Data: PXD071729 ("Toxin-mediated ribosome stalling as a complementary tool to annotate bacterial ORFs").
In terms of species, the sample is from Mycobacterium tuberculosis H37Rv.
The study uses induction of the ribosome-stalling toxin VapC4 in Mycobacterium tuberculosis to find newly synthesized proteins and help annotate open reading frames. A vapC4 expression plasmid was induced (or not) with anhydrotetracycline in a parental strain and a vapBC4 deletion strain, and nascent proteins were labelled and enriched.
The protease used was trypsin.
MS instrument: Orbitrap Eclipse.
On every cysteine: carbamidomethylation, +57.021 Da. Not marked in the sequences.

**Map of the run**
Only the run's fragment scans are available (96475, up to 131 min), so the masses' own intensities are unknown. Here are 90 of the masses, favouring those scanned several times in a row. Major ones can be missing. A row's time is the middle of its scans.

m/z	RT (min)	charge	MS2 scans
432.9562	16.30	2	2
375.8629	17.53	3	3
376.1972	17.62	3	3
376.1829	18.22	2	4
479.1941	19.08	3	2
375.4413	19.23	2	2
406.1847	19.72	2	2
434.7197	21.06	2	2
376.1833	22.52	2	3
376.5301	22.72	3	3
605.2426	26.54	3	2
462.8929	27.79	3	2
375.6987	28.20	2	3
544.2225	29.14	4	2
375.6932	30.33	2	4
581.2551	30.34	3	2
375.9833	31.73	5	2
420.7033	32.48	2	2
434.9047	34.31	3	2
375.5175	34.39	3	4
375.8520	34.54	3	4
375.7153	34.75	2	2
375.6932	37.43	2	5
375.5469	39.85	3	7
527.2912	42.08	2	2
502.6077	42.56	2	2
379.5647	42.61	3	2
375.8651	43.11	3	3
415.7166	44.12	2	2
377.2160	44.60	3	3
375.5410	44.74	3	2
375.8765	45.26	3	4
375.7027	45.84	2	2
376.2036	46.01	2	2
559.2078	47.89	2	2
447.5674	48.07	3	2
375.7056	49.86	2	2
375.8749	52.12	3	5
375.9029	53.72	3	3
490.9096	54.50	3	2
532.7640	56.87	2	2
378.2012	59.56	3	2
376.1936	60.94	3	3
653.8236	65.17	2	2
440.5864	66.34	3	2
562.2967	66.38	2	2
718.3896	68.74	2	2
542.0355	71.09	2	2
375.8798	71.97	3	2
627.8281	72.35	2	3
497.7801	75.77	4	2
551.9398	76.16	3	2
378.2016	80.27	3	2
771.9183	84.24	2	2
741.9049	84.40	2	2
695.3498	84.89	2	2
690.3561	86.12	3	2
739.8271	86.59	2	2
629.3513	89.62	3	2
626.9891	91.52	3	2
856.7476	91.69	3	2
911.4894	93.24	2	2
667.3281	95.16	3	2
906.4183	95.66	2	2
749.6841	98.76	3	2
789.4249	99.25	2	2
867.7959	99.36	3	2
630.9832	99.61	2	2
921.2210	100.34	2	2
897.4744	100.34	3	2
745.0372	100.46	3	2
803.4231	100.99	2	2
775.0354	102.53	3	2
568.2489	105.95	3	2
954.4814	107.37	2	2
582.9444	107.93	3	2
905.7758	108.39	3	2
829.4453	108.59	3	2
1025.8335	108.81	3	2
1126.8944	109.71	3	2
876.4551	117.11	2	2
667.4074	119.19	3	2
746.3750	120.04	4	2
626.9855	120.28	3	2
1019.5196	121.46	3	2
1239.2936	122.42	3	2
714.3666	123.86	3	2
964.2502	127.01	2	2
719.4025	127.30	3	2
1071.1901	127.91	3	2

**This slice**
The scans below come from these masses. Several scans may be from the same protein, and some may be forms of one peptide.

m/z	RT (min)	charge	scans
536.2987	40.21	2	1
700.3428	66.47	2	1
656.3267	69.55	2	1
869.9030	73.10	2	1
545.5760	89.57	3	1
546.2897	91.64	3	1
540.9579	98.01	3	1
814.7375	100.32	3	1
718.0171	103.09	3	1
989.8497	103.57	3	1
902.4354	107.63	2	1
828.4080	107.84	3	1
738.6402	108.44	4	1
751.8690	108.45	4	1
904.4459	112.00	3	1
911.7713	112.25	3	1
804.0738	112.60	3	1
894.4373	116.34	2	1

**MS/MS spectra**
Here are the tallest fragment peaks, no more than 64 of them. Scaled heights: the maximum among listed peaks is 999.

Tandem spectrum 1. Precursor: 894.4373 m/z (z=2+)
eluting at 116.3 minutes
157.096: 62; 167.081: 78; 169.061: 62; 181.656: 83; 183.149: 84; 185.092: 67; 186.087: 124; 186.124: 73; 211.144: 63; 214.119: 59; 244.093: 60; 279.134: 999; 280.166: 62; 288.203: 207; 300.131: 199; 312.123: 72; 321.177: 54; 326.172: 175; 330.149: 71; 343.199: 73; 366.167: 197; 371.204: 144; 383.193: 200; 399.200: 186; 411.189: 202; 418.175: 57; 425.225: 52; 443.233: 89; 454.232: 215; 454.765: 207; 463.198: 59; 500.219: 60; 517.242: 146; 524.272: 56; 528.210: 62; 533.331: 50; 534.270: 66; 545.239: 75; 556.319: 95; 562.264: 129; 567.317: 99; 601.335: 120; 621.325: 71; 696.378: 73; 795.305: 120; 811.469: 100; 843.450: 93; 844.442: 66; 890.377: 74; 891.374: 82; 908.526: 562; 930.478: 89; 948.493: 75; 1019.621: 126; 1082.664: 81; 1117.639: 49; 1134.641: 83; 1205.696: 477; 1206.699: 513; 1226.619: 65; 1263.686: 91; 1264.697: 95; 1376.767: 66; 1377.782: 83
Interpretation: GQNVYPMTLLGTFSPY
Estimated confidence: 0.85
Labelled peaks:
- b2-NH3, 169.061
- b2, 186.087
- y2, 279.134
- b3, 300.131
- int PMT, 330.149
- y3, 366.167
- a4, 371.204
- b4, 399.200
- int PMTL, 443.233
- a5, 534.270
- b5-NH3, 545.239
- int PMTLL, 556.319
- b5, 562.264
- y11, 1226.619

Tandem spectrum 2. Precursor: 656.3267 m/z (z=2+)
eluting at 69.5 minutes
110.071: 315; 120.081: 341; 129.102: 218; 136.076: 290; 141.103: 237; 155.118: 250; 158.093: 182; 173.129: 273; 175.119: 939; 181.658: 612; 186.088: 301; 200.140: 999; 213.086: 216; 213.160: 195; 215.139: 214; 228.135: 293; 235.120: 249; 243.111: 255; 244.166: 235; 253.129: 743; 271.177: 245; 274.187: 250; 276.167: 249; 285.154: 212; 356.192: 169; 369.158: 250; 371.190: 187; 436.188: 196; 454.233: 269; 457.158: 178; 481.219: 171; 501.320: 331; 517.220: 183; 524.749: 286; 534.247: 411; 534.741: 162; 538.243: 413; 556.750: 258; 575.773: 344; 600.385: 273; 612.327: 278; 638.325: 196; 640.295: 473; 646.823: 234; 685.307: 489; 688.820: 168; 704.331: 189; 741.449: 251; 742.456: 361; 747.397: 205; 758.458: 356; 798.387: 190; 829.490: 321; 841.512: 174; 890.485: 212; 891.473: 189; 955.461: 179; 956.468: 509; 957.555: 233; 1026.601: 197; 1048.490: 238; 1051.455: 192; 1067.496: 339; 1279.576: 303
Interpretation: NIQGTIFGGGNPH
Estimated confidence: 0.99
Labelled peaks:
- H immonium, 110.071
- F immonium, 120.081
- a2, 200.140
- b2, 228.135
- y2-H2O, 235.120
- y2, 253.129
- b3, 356.192
- y5, 481.219
- y11-NH3++, 534.247
- y6, 538.243
- y7, 685.307
- y8, 798.387
- y10, 956.468
- y11-NH3, 1067.496

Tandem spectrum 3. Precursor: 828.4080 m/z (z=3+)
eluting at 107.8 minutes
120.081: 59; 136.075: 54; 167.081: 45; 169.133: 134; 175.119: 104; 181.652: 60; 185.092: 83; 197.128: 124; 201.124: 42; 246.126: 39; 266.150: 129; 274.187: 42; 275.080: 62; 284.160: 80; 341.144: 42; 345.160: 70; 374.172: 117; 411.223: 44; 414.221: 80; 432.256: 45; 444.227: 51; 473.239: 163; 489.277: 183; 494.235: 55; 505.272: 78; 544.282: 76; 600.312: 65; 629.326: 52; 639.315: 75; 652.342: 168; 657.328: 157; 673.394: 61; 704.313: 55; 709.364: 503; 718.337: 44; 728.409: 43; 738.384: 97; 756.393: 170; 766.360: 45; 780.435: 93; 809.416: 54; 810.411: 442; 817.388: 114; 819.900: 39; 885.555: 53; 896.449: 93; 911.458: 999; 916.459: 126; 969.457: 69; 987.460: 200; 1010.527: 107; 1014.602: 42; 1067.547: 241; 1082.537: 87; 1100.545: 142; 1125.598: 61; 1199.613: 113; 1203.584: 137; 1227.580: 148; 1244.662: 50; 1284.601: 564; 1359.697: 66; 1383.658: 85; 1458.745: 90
Interpretation: PSVPFEVACLVGCGVTTGYGSAVR
Estimated confidence: 0.99
Labelled peaks:
- F immonium, 120.081
- Y immonium, 136.075
- b2-H2O, 167.081
- int VP-CO, 169.133
- y1, 175.119
- b2, 185.092
- int VP, 197.128
- int VT, 201.124
- b3-H2O, 266.150
- y2, 274.187
- int GCG, 275.080
- b3, 284.160
- int ACL, 345.160
- int PFE, 374.172
- y4, 432.256
- int VACL, 444.227
- int VPFE, 473.239
- y5, 489.277
- a6, 629.326
- b6-H2O, 639.315
- y6, 652.342
- b6, 657.328
- y7, 709.364
- b7-H2O, 738.384
- b7, 756.393
- b8-H2O, 809.416
- y8, 810.411
- y9, 911.458
- b9-H2O, 969.457
- b9, 987.460
- y10, 1010.527
- y11, 1067.547
- b10-H2O, 1082.537
- b10, 1100.545
- b11, 1199.613
- y12, 1227.580
- y13, 1284.601
- y14, 1383.658

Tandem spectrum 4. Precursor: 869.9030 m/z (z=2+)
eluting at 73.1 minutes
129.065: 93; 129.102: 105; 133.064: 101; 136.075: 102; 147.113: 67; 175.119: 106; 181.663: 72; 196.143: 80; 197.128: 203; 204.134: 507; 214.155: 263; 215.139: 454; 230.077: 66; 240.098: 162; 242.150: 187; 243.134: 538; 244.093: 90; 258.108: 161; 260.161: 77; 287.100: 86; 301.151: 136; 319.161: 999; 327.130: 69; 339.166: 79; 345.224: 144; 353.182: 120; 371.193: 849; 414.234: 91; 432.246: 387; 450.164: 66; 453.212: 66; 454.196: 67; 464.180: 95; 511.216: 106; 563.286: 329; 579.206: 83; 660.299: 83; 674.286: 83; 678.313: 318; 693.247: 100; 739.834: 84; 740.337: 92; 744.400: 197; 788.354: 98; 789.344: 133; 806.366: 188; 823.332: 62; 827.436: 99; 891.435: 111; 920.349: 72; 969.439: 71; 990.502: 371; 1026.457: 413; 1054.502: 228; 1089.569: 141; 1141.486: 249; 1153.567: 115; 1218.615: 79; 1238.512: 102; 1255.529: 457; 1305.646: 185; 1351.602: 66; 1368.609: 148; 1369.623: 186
Interpretation: LEQINDGYQDMLN[Deamidated]GK
Estimated confidence: 0.99
Labelled peaks:
- y1-H2O, 129.102
- Y immonium, 136.075
- y1, 147.113
- y2, 204.134
- int QI-CO, 214.155
- a2, 215.139
- int ND, 230.077
- int EQ-H2O, 240.098
- int QI, 242.150
- b2, 243.134
- int QD, 244.093
- int EQ, 258.108
- int NDG, 287.100
- y3-H2O, 301.151
- y3, 319.161
- b3-H2O, 353.182
- b3, 371.193
- y4-H2O, 414.234
- y4, 432.246
- int NDGY, 450.164
- int DGYQ, 464.180
- y5, 563.286
- y6-H2O, 660.299
- y6, 678.313
- y13-H2O++, 739.834
- y13-H2O++ isotope, 740.337
- y7-H2O, 788.354
- y7-NH3, 789.344
- y7, 806.366
- y8, 969.439
- y9, 1026.457
- y10, 1141.486
- y11, 1255.529
- y12, 1368.609
- y12 isotope, 1369.623

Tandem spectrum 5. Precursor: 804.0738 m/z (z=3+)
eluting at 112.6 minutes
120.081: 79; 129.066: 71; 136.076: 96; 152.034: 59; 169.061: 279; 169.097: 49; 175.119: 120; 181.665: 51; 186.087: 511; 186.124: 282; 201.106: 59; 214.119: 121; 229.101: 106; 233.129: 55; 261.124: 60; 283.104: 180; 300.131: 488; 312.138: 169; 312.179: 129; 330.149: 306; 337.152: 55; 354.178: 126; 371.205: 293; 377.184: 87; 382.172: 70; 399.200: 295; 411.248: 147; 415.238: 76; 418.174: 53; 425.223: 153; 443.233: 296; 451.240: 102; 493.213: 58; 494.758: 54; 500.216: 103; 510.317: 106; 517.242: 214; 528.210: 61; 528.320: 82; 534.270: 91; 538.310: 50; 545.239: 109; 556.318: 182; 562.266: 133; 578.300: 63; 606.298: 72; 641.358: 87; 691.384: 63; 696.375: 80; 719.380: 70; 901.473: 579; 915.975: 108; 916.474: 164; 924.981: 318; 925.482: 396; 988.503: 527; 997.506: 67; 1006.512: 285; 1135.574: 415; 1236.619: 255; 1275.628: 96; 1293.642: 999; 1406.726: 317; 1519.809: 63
Relative to scan 1, the neutral mass is about 622.34 Da heavier. The peaks in common include that scan's b2, b3, b4 and b5. Moved by the same mass: scan 1's y2 to 901.473 (y7 here), y3 to 988.503 (y8 here).
Interpretation: GQNVYPMTLLGTFSPYMVVHR
Estimated confidence: 0.99
Labelled peaks:
- F immonium, 120.081
- Y immonium, 136.076
- b2-NH3, 169.061
- y1, 175.119
- b2, 186.087
- int NV-CO, 186.124
- int PM-CO, 201.106
- int NV, 214.119
- int PM, 229.101
- int YP-CO, 233.129
- int YP, 261.124
- b3-NH3, 283.104
- b3, 300.131
- int PMT-H2O, 312.138
- y2, 312.179
- int PMT, 330.149
- a4, 371.205
- int NVY, 377.184
- b4-NH3, 382.172
- b4, 399.200
- y3, 411.248
- int PMTL, 443.233
- y7++, 451.240
- int YPMT, 493.213
- y8++, 494.758
- y4, 510.317
- a5, 534.270
- b5-NH3, 545.239
- int PMTLL, 556.318
- b5, 562.266
- y5, 641.358
- y7, 901.473
- y16-H2O++, 915.975
- y16-NH3++, 916.474
- y16++, 924.981
- y16++ isotope, 925.482
- y8, 988.503
- y17-H2O++, 997.506
- y17++, 1006.512
- y9, 1135.574
- y10, 1236.619
- y11, 1293.642
- y12, 1406.726
- y13, 1519.809

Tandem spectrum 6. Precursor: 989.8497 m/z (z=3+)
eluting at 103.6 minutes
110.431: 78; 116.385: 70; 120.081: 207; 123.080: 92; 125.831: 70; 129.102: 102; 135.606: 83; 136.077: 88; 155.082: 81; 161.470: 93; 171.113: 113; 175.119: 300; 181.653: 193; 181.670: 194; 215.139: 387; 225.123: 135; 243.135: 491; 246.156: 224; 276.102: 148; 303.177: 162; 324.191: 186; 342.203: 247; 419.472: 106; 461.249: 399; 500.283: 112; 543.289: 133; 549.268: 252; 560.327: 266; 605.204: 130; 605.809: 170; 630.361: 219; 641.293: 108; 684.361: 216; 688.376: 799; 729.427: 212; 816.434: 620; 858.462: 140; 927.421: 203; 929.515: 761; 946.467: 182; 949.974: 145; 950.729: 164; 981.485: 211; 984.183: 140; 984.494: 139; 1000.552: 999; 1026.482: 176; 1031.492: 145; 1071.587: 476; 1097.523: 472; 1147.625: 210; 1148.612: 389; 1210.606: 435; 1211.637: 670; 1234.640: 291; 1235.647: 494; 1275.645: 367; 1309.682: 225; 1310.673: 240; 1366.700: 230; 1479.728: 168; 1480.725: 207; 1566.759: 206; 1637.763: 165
Interpretation: TADVRPGDDVAIVGLGGVGM[Oxidation]AALQGAVSAGAR
Estimated confidence: 0.99
Labelled peaks:
- b2-H2O, 155.082
- int VA, 171.113
- y1, 175.119
- y2, 246.156
- int GM[Oxidation]A, 276.102
- y3, 303.177
- y5, 461.249
- b5, 543.289
- b11++, 549.268
- b12++, 605.809
- y8, 688.376
- y9, 816.434
- b9, 927.421
- y10, 929.515
- precursor-NH3+++, 984.183
- b21++, 984.494
- y11, 1000.552
- b10, 1026.482
- y12, 1071.587
- b11, 1097.523
- b12, 1210.606
- y14, 1275.645
- b13, 1309.682
- b14, 1366.700
Apparently also in the isolation window: ELVASDESFAAEVAALEAR [z=2] - b2 243.135, b3 342.203, y6 630.361, y7 729.427, y12 1234.640

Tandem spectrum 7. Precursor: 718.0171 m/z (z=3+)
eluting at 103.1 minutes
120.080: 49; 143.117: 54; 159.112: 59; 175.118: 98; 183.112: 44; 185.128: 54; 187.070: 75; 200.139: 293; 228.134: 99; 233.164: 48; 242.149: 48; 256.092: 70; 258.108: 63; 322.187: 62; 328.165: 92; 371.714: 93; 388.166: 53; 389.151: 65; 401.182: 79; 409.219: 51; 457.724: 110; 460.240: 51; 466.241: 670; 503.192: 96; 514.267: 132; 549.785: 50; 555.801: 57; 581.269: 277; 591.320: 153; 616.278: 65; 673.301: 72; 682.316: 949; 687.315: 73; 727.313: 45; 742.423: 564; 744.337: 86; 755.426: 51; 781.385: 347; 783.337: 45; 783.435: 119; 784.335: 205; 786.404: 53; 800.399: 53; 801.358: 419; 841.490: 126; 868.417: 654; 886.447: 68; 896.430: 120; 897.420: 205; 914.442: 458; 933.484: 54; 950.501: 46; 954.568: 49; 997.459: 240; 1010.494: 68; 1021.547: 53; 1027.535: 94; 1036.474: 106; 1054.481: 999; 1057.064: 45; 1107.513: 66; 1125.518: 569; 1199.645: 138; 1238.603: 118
Interpretation: NLCDLGAGLLAGESVTDGSFR
Estimated confidence: 0.99
Labelled peaks:
- F immonium, 120.080
- y1, 175.118
- int LA, 185.128
- int GE, 187.070
- a2, 200.139
- b2, 228.134
- int LGA, 242.149
- int AGE, 258.108
- y2, 322.187
- b3, 388.166
- int LCD, 389.151
- y3, 409.219
- y4, 466.241
- b4, 503.192
- y5, 581.269
- b5, 616.278
- b6, 673.301
- y6, 682.316
- b7-NH3, 727.313
- b7, 744.337
- y7, 781.385
- b8-NH3, 784.335
- b8, 801.358
- y8, 868.417
- a9, 886.447
- b9-H2O, 896.430
- b9-NH3, 897.420
- b9, 914.442
- y9, 997.459
- b10-NH3, 1010.494
- y10-H2O, 1036.474
- y10, 1054.481
- y11-H2O, 1107.513
- y11, 1125.518
- y12, 1238.603
Apparently also in the isolation window: SRPEVLTPFTAIVPAAGLGTR [z=3] - y8 742.423, b7 783.435, y9 841.490, y10 954.568, b11 1199.645

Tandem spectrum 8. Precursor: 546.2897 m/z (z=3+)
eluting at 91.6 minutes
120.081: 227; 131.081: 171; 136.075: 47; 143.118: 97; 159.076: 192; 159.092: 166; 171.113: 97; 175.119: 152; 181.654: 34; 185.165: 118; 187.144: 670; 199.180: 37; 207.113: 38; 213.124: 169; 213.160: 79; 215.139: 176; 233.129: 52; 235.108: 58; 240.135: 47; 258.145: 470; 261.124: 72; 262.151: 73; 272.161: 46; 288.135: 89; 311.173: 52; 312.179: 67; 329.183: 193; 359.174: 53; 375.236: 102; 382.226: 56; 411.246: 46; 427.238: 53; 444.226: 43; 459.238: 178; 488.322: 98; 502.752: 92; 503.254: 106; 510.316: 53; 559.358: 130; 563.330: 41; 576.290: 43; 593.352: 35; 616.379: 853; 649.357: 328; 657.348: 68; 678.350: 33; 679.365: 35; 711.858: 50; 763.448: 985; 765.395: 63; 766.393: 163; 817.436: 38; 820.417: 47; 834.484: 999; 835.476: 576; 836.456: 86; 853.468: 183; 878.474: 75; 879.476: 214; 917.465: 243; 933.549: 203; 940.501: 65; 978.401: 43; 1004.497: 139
Relative to scan 5, the neutral mass is about 773.35 Da lighter. Recurring here: scan 5's y1, y2, y3 and y4.
Interpretation: TLLGTFSPYM[Oxidation]VVHR
Estimated confidence: 0.99
Labelled peaks:
- F immonium, 120.081
- Y immonium, 136.075
- y1, 175.119
- a2, 187.144
- b2, 215.139
- int LGT, 272.161
- y2, 312.179
- y5++, 329.183
- y3, 411.246
- y7-CH4SO++, 427.238
- y7++, 459.238
- y8++, 502.752
- y8++ isotope, 503.254
- y4, 510.316
- y9++, 576.290
- y5-CH4SO, 593.352
- y5, 657.348
- y12++, 711.858
- b8, 817.436
- y6, 820.417
- y7-CH4SO, 853.468
- y7, 917.465
- y8-CH4SO, 940.501
- y8, 1004.497

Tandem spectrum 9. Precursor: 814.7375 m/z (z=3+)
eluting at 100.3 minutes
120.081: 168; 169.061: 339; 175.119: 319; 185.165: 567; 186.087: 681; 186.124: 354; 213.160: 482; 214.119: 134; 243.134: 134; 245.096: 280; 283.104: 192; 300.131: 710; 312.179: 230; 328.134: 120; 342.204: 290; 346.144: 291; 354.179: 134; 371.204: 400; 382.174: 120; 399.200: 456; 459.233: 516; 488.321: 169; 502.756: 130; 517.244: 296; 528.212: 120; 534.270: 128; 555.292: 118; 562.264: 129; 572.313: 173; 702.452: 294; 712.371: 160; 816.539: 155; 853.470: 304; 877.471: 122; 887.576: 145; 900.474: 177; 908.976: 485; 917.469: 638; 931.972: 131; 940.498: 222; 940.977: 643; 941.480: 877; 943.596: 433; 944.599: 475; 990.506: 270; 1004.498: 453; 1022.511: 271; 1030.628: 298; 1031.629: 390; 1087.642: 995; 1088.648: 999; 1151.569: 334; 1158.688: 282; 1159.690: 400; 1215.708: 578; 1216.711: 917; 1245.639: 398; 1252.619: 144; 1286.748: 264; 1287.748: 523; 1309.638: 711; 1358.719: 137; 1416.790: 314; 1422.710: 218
Relative to scan 5, this peptide measures about 31.99 Da heavier. The peaks in common include that scan's b2, b3, b4, b5, y1 and y2. Moved by the same mass, divided by the ion's charge: that scan's y16++ to 940.977, y17++ to 1022.511.
Interpretation: GQNVYPM[Oxidation]TLLGTFSPYM[Oxidation]VVHR
Estimated confidence: 0.99
Labelled peaks:
- F immonium, 120.081
- b2-NH3, 169.061
- y1, 175.119
- b2, 186.087
- b3-NH3, 283.104
- b3, 300.131
- y2, 312.179
- int PM[Oxidation]T-H2O, 328.134
- int PM[Oxidation]T, 346.144
- a4, 371.204
- b4-NH3, 382.174
- b4, 399.200
- y7++, 459.233
- y8++, 502.756
- a5, 534.270
- b5, 562.264
- int PM[Oxidation]TLL, 572.313
- y7-CH4SO, 853.470
- y16-CH4SO++, 908.976
- y7, 917.469
- y16-H2O++, 931.972
- y8-CH4SO, 940.498
- y16++, 940.977
- y16++ isotope, 941.480
- y17-CH4SO++, 990.506
- y8, 1004.498
- y17++, 1022.511
- y9, 1151.569
- y11-CH4SO, 1245.639
- y10, 1252.619
- y11, 1309.638
- y12-CH4SO, 1358.719
Apparently also in the isolation window: VLEAGAGSGALTLSLLR [z=2] - b2 213.160, b3 342.204, y4 488.321, y6 702.452, y9 943.596, y10 1030.628, y11 1087.642, y12 1158.688, y13 1215.708, y14 1286.748

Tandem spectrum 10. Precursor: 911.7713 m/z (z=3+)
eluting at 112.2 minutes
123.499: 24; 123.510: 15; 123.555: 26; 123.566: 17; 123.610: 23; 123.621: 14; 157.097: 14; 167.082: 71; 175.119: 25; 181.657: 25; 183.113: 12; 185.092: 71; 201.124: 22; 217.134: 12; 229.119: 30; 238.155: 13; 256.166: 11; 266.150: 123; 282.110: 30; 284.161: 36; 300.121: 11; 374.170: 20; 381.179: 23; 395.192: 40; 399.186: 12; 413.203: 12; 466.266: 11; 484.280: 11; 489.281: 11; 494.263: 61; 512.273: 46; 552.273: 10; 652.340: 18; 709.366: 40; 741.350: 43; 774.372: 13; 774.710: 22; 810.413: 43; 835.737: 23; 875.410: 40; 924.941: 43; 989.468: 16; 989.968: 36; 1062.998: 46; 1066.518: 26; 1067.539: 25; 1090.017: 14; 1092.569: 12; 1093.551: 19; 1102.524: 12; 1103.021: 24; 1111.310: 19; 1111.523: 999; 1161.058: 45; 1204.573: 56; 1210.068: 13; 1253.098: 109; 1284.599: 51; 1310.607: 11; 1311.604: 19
Interpretation: no confident match

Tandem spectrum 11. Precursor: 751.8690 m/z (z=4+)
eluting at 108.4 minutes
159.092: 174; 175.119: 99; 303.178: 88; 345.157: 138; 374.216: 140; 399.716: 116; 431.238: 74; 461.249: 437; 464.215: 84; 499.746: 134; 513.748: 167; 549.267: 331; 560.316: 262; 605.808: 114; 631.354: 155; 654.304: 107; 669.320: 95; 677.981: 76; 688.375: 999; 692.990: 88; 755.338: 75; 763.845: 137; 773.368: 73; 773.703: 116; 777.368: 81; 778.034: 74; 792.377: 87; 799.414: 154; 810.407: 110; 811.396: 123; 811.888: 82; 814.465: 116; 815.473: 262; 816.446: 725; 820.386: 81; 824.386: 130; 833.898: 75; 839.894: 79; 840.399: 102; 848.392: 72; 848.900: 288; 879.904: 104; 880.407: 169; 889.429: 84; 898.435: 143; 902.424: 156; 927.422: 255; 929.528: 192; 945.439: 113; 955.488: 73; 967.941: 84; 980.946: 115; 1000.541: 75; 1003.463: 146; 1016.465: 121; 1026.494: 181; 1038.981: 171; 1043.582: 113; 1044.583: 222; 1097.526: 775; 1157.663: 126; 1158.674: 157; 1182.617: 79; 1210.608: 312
Interpretation: no confident match

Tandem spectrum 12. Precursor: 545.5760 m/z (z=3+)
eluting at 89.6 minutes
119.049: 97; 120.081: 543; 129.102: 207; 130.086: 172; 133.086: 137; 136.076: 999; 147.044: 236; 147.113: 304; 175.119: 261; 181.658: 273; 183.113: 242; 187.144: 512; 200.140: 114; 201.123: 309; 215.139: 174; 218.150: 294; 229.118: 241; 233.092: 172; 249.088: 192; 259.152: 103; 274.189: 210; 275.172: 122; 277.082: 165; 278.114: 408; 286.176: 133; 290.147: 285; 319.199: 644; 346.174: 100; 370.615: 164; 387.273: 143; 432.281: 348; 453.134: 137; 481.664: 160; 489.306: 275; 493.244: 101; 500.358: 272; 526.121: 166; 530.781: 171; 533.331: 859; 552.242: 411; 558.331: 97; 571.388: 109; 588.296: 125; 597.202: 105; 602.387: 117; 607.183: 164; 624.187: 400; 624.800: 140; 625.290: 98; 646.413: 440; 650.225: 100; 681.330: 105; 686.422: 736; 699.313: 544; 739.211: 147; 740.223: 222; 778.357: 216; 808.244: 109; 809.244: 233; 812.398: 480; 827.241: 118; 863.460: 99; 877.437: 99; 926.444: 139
Interpretation: LDGADVDSYLTITAK + an iron(III) ion in place of three protons (+52.911 Da) (site open)
Estimated confidence: 0.90
Labelled peaks:
- y1-H2O, 129.102
- y1-NH3, 130.086
- Y immonium, 136.076
- y1, 147.113
- y2-H2O, 200.140
- a2, 201.123
- y2, 218.150
- b2, 229.118
- int ITA, 286.176
- y3, 319.199
- y4, 432.281
- y5, 533.331
- b6, 624.187
- y6, 646.413
- b7, 739.211
- b8-H2O, 808.244

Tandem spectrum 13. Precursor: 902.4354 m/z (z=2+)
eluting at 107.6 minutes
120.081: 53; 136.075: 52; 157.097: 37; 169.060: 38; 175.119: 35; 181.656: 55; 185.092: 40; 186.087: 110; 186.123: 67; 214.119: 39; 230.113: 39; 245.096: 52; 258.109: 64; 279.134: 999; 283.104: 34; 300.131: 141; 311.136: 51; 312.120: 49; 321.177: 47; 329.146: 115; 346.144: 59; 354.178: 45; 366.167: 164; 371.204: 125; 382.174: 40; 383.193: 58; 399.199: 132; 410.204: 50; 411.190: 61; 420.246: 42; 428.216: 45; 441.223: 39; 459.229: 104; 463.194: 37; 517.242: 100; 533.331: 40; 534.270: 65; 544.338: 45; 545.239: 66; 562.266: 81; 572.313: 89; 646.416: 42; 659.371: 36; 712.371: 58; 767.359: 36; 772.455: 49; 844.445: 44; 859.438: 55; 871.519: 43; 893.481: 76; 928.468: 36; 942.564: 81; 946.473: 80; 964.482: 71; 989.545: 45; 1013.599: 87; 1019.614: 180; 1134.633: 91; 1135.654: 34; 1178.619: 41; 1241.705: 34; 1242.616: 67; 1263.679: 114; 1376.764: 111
Compared with scan 1, the neutral mass is about 16.00 Da heavier. The peaks in common include scan 1's b2, b3, b4, b5, y2 and y3. Moved by the same mass: that scan's y11 to 1242.616.
Interpretation: GQNVYPM[Oxidation]TLLGTFSPY
Estimated confidence: 0.85
Labelled peaks:
- F immonium, 120.081
- Y immonium, 136.075
- b2-NH3, 169.060
- b2, 186.087
- y2, 279.134
- b3-NH3, 283.104
- b3, 300.131
- int PM[Oxidation]T, 346.144
- y3, 366.167
- a4, 371.204
- b4-NH3, 382.174
- b4, 399.199
- int PM[Oxidation]TL, 459.229
- a5, 534.270
- b5-NH3, 545.239
- b5, 562.266
- int PM[Oxidation]TLL, 572.313
- y11-CH4SO, 1178.619
- y11, 1242.616

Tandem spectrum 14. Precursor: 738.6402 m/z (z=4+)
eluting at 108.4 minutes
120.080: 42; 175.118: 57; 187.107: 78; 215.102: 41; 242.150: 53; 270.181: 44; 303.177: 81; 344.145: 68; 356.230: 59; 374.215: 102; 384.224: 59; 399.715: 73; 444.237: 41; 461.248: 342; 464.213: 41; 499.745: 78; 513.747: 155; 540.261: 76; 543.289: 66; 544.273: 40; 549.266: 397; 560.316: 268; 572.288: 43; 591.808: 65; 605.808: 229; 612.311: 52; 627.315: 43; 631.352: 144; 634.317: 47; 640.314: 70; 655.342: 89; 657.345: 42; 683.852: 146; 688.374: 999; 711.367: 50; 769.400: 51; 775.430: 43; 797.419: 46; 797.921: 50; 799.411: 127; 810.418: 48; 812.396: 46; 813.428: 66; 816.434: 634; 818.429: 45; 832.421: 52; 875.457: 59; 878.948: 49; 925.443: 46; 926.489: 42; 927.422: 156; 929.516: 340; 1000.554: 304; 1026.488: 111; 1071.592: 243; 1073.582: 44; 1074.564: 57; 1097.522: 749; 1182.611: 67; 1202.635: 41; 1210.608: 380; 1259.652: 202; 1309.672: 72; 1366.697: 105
Against scan 6, the neutral mass is about 16.00 Da lighter. Shared peaks include that scan's y1, y3, y5, y8, y9, y10, y11 and y12. Moved by the same mass: that scan's y14 to 1259.652.
Interpretation: TADVRPGDDVAIVGLGGVGMAALQGAVSAGAR
Estimated confidence: 0.99
Labelled peaks:
- y1, 175.118
- int VS, 187.107
- int DV, 215.102
- int LQ, 242.150
- int IVG, 270.181
- y3, 303.177
- y4, 374.215
- int AALQ, 384.224
- y9-H2O++, 399.715
- y5, 461.248
- b9++, 464.213
- b10++, 513.747
- b11-H2O++, 540.261
- b5, 543.289
- b11++, 549.266
- y6, 560.316
- b12++, 605.808
- y7, 631.352
- b13++, 655.342
- b14++, 683.852
- y8, 688.374
- b17++, 797.419
- b17++ isotope, 797.921
- y9-NH3, 799.411
- b8, 812.396
- y19-NH3++, 813.428
- y9, 816.434
- b19++, 875.457
- b9, 927.422
- y10, 929.516
- y11, 1000.554
- b10, 1026.488
- y12, 1071.592
- b11, 1097.522
- a12, 1182.611
- y13, 1202.635
- b12, 1210.608
- y14, 1259.652
- b13, 1309.672
- b14, 1366.697

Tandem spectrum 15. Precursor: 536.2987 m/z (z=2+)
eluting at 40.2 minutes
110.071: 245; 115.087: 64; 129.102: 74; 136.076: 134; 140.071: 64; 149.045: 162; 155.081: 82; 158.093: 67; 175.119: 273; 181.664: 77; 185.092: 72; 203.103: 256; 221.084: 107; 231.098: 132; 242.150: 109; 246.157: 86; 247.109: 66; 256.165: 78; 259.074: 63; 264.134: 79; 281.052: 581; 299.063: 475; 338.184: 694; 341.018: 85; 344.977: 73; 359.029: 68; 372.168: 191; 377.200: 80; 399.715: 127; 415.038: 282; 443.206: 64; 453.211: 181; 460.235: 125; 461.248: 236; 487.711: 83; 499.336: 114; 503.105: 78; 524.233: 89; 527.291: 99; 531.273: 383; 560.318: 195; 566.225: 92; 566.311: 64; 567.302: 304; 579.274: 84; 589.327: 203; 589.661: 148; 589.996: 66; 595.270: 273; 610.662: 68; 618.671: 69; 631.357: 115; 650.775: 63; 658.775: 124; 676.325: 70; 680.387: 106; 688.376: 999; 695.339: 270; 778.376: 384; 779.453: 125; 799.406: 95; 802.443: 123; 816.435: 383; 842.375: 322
Compared with scan 14, this peptide measures about 1879.95 Da lighter. The peaks in common include that scan's y1, y5, y6, y7, y8 and y9.
Interpretation: AALQGAVSAGAR
Estimated confidence: 0.99
Labelled peaks:
- a2, 115.087
- y1-NH3, 158.093
- y1, 175.119
- y2, 246.157
- b3, 256.165
- y9-H2O++, 399.715
- y5, 461.248
- precursor-H2O++, 527.291
- y6, 560.318
- y7, 631.357
- y8, 688.376
- y9-NH3, 799.406
- y9, 816.435

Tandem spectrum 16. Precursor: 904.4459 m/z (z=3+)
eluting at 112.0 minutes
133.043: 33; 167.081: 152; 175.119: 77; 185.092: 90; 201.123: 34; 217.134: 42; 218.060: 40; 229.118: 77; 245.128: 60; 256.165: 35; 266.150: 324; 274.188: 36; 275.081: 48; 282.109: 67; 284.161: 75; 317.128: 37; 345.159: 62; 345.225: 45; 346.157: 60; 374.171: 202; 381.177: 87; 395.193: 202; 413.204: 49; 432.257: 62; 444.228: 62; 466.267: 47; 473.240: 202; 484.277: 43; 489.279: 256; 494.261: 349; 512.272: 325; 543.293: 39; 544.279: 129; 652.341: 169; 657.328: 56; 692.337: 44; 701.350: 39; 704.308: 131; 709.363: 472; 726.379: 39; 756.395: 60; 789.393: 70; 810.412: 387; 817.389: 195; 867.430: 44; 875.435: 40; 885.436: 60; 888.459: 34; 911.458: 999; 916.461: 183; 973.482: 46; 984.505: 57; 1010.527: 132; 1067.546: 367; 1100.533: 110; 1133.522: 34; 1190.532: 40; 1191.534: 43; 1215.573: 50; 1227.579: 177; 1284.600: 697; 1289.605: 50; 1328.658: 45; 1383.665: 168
Against scan 3, this peptide measures about 228.11 Da heavier. Recurring here: scan 3's y7, y8, y9, y10, y11, y12, y13 and y14. Moved by the same mass: scan 3's b2 to 413.204 (b4 here), b3 to 512.272 (b5 here), b6 to 885.436 (b8 here), b7 to 984.505 (b9 here), b9 to 1215.573 (b11 here).
Interpretation: IDPSVPFEVACLVGCGVTTGYGSAVR
Estimated confidence: 0.99
Labelled peaks:
- C(cam) immonium, 133.043
- int PS-H2O, 167.081
- y1, 175.119
- int PS, 185.092
- a2, 201.123
- int PF-CO, 217.134
- int GC, 218.060
- b2, 229.118
- int PF, 245.128
- int PSV-H2O, 266.150
- y2, 274.188
- int GCG, 275.081
- int PSV, 284.161
- int VGC, 317.128
- int ACL, 345.159
- y3, 345.225
- int PFE, 374.171
- b4-H2O, 395.193
- b4, 413.204
- y4, 432.257
- int VACL, 444.228
- int VPFE, 473.240
- a5, 484.277
- y5, 489.279
- b5-H2O, 494.261
- b5, 512.272
- int PFEVA, 544.279
- y6, 652.341
- int PSVPFE, 657.328
- y14++, 692.337
- int PFEVAC, 704.308
- y7, 709.363
- b7, 756.395
- y8, 810.412
- b8-H2O, 867.430
- b8, 885.436
- y9, 911.458
- b9, 984.505
- y10, 1010.527
- y11, 1067.546
- y21++, 1100.533
- b11, 1215.573
- y12, 1227.579
- y13, 1284.600
- b12, 1328.658
- y14, 1383.665

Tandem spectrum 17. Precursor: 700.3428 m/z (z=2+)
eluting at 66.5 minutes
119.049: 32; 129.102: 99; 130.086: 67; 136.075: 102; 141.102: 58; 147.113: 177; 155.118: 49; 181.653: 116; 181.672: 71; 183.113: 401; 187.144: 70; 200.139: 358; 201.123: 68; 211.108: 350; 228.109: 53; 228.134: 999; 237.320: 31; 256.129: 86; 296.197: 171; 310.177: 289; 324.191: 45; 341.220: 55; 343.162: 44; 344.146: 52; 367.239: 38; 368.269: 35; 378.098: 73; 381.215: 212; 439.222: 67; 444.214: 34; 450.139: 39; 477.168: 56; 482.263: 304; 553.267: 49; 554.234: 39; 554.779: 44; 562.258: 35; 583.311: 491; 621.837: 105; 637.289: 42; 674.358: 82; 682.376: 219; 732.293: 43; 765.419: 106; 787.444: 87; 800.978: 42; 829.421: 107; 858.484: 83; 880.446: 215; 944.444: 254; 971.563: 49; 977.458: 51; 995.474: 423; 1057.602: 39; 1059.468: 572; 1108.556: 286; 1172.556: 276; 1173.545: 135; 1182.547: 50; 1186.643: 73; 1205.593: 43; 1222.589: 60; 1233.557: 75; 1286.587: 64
Interpretation: LNLDDM[Oxidation]VTTAYK
Estimated confidence: 0.99
Labelled peaks:
- y1-H2O, 129.102
- y1-NH3, 130.086
- Y immonium, 136.075
- y1, 147.113
- int VT-H2O, 183.113
- a2, 200.139
- int VT, 201.123
- b2-NH3, 211.108
- b2, 228.134
- y2, 310.177
- b3-NH3, 324.191
- b3, 341.220
- int NLD, 343.162
- int LDD, 344.146
- int DDM[Oxidation], 378.098
- y3, 381.215
- b4-NH3, 439.222
- int DDM[Oxidation]V, 477.168
- y4, 482.263
- b5-H2O, 553.267
- y5, 583.311
- y6, 682.376
- y7-CH4SO, 765.419
- y7, 829.421
- y8-CH4SO, 880.446
- y8, 944.444
- y9-CH4SO, 995.474
- y9, 1059.468
- y10-CH4SO, 1108.556
- y10, 1172.556
- y11, 1286.587

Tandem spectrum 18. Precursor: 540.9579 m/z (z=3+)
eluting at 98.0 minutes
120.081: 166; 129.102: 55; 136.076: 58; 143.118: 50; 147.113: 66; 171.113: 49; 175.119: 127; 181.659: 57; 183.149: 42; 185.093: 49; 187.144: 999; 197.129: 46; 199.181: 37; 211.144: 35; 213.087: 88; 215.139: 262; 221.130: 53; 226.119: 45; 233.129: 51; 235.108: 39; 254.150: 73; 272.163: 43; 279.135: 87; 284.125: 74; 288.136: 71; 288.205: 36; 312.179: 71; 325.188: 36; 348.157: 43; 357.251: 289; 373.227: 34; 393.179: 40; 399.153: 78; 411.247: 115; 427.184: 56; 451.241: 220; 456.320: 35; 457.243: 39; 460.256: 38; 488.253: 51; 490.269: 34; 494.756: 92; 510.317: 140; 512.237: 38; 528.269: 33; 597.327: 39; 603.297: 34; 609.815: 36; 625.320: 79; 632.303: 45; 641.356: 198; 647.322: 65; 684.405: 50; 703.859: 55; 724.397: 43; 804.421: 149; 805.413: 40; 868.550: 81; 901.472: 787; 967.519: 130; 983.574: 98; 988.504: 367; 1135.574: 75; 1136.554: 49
Relative to scan 8, the neutral mass is about 16.00 Da lighter. The peaks in common include scan 8's b2, y1, y2, y3 and y4. Moved by the same mass, divided by the ion's charge: scan 8's y5 to 641.356, y6 to 804.421, y7 to 901.472, y7++ to 451.241, y8 to 988.504.
Interpretation: TLLGTFSPYMVVHR
Estimated confidence: 0.99
Labelled peaks:
- F immonium, 120.081
- Y immonium, 136.076
- int LG-CO, 143.118
- int LG, 171.113
- y1, 175.119
- int SP, 185.093
- a2, 187.144
- b2-H2O, 197.129
- b2, 215.139
- int FS, 235.108
- int LGT-H2O, 254.150
- int LGT, 272.163
- y2, 312.179
- int SPY, 348.157
- int GTFS, 393.179
- y3, 411.247
- y7++, 451.241
- y8++, 494.756
- y4, 510.317
- y10-H2O++, 609.815
- y5, 641.356
- y11++, 647.322
- y6, 804.421
- y7, 901.472
- y8, 988.504
- y9, 1135.574

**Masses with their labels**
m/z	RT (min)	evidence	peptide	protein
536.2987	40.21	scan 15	AALQGAVSAGAR	adhB
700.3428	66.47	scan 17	LNLDDM[Oxidation]VTTAYK	adhB
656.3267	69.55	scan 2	NIQGTIFGGGNPH	adhB
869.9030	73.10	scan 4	LEQINDGYQDMLN[Deamidated]GK	adhB
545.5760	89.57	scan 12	LDGADVDSYLTITAK, carrying an iron(III) ion in place of three protons (+52.911 Da) at an undetermined site	adhB
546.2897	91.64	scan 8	TLLGTFSPYM[Oxidation]VVHR	adhB
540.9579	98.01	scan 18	TLLGTFSPYMVVHR	adhB
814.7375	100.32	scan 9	GQNVYPM[Oxidation]TLLGTFSPYM[Oxidation]VVHR	adhB
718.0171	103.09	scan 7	NLCDLGAGLLAGESVTDGSFR	adhB
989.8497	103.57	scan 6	TADVRPGDDVAIVGLGGVGM[Oxidation]AALQGAVSAGAR	adhB
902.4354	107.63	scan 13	GQNVYPM[Oxidation]TLLGTFSPY	adhB
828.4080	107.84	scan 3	PSVPFEVACLVGCGVTTGYGSAVR	adhB
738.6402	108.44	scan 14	TADVRPGDDVAIVGLGGVGMAALQGAVSAGAR	adhB
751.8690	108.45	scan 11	unassigned	-
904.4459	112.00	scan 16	IDPSVPFEVACLVGCGVTTGYGSAVR	adhB
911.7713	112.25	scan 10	unassigned	-
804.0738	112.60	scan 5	GQNVYPMTLLGTFSPYMVVHR	adhB
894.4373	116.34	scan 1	GQNVYPMTLLGTFSPY	adhB

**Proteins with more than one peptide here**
- Scans 1, 2, 3, 4, 5, 6, 7, 8, 9, 12, 13, 14, 15, 16, 17 and 18: 12 peptides of Alcohol dehydrogenase B (adhB, P9WQC7). These scans cover residues 104-124, 129-149, 155-212, 265-279, 309-321 and 336-362 of its 375 residues.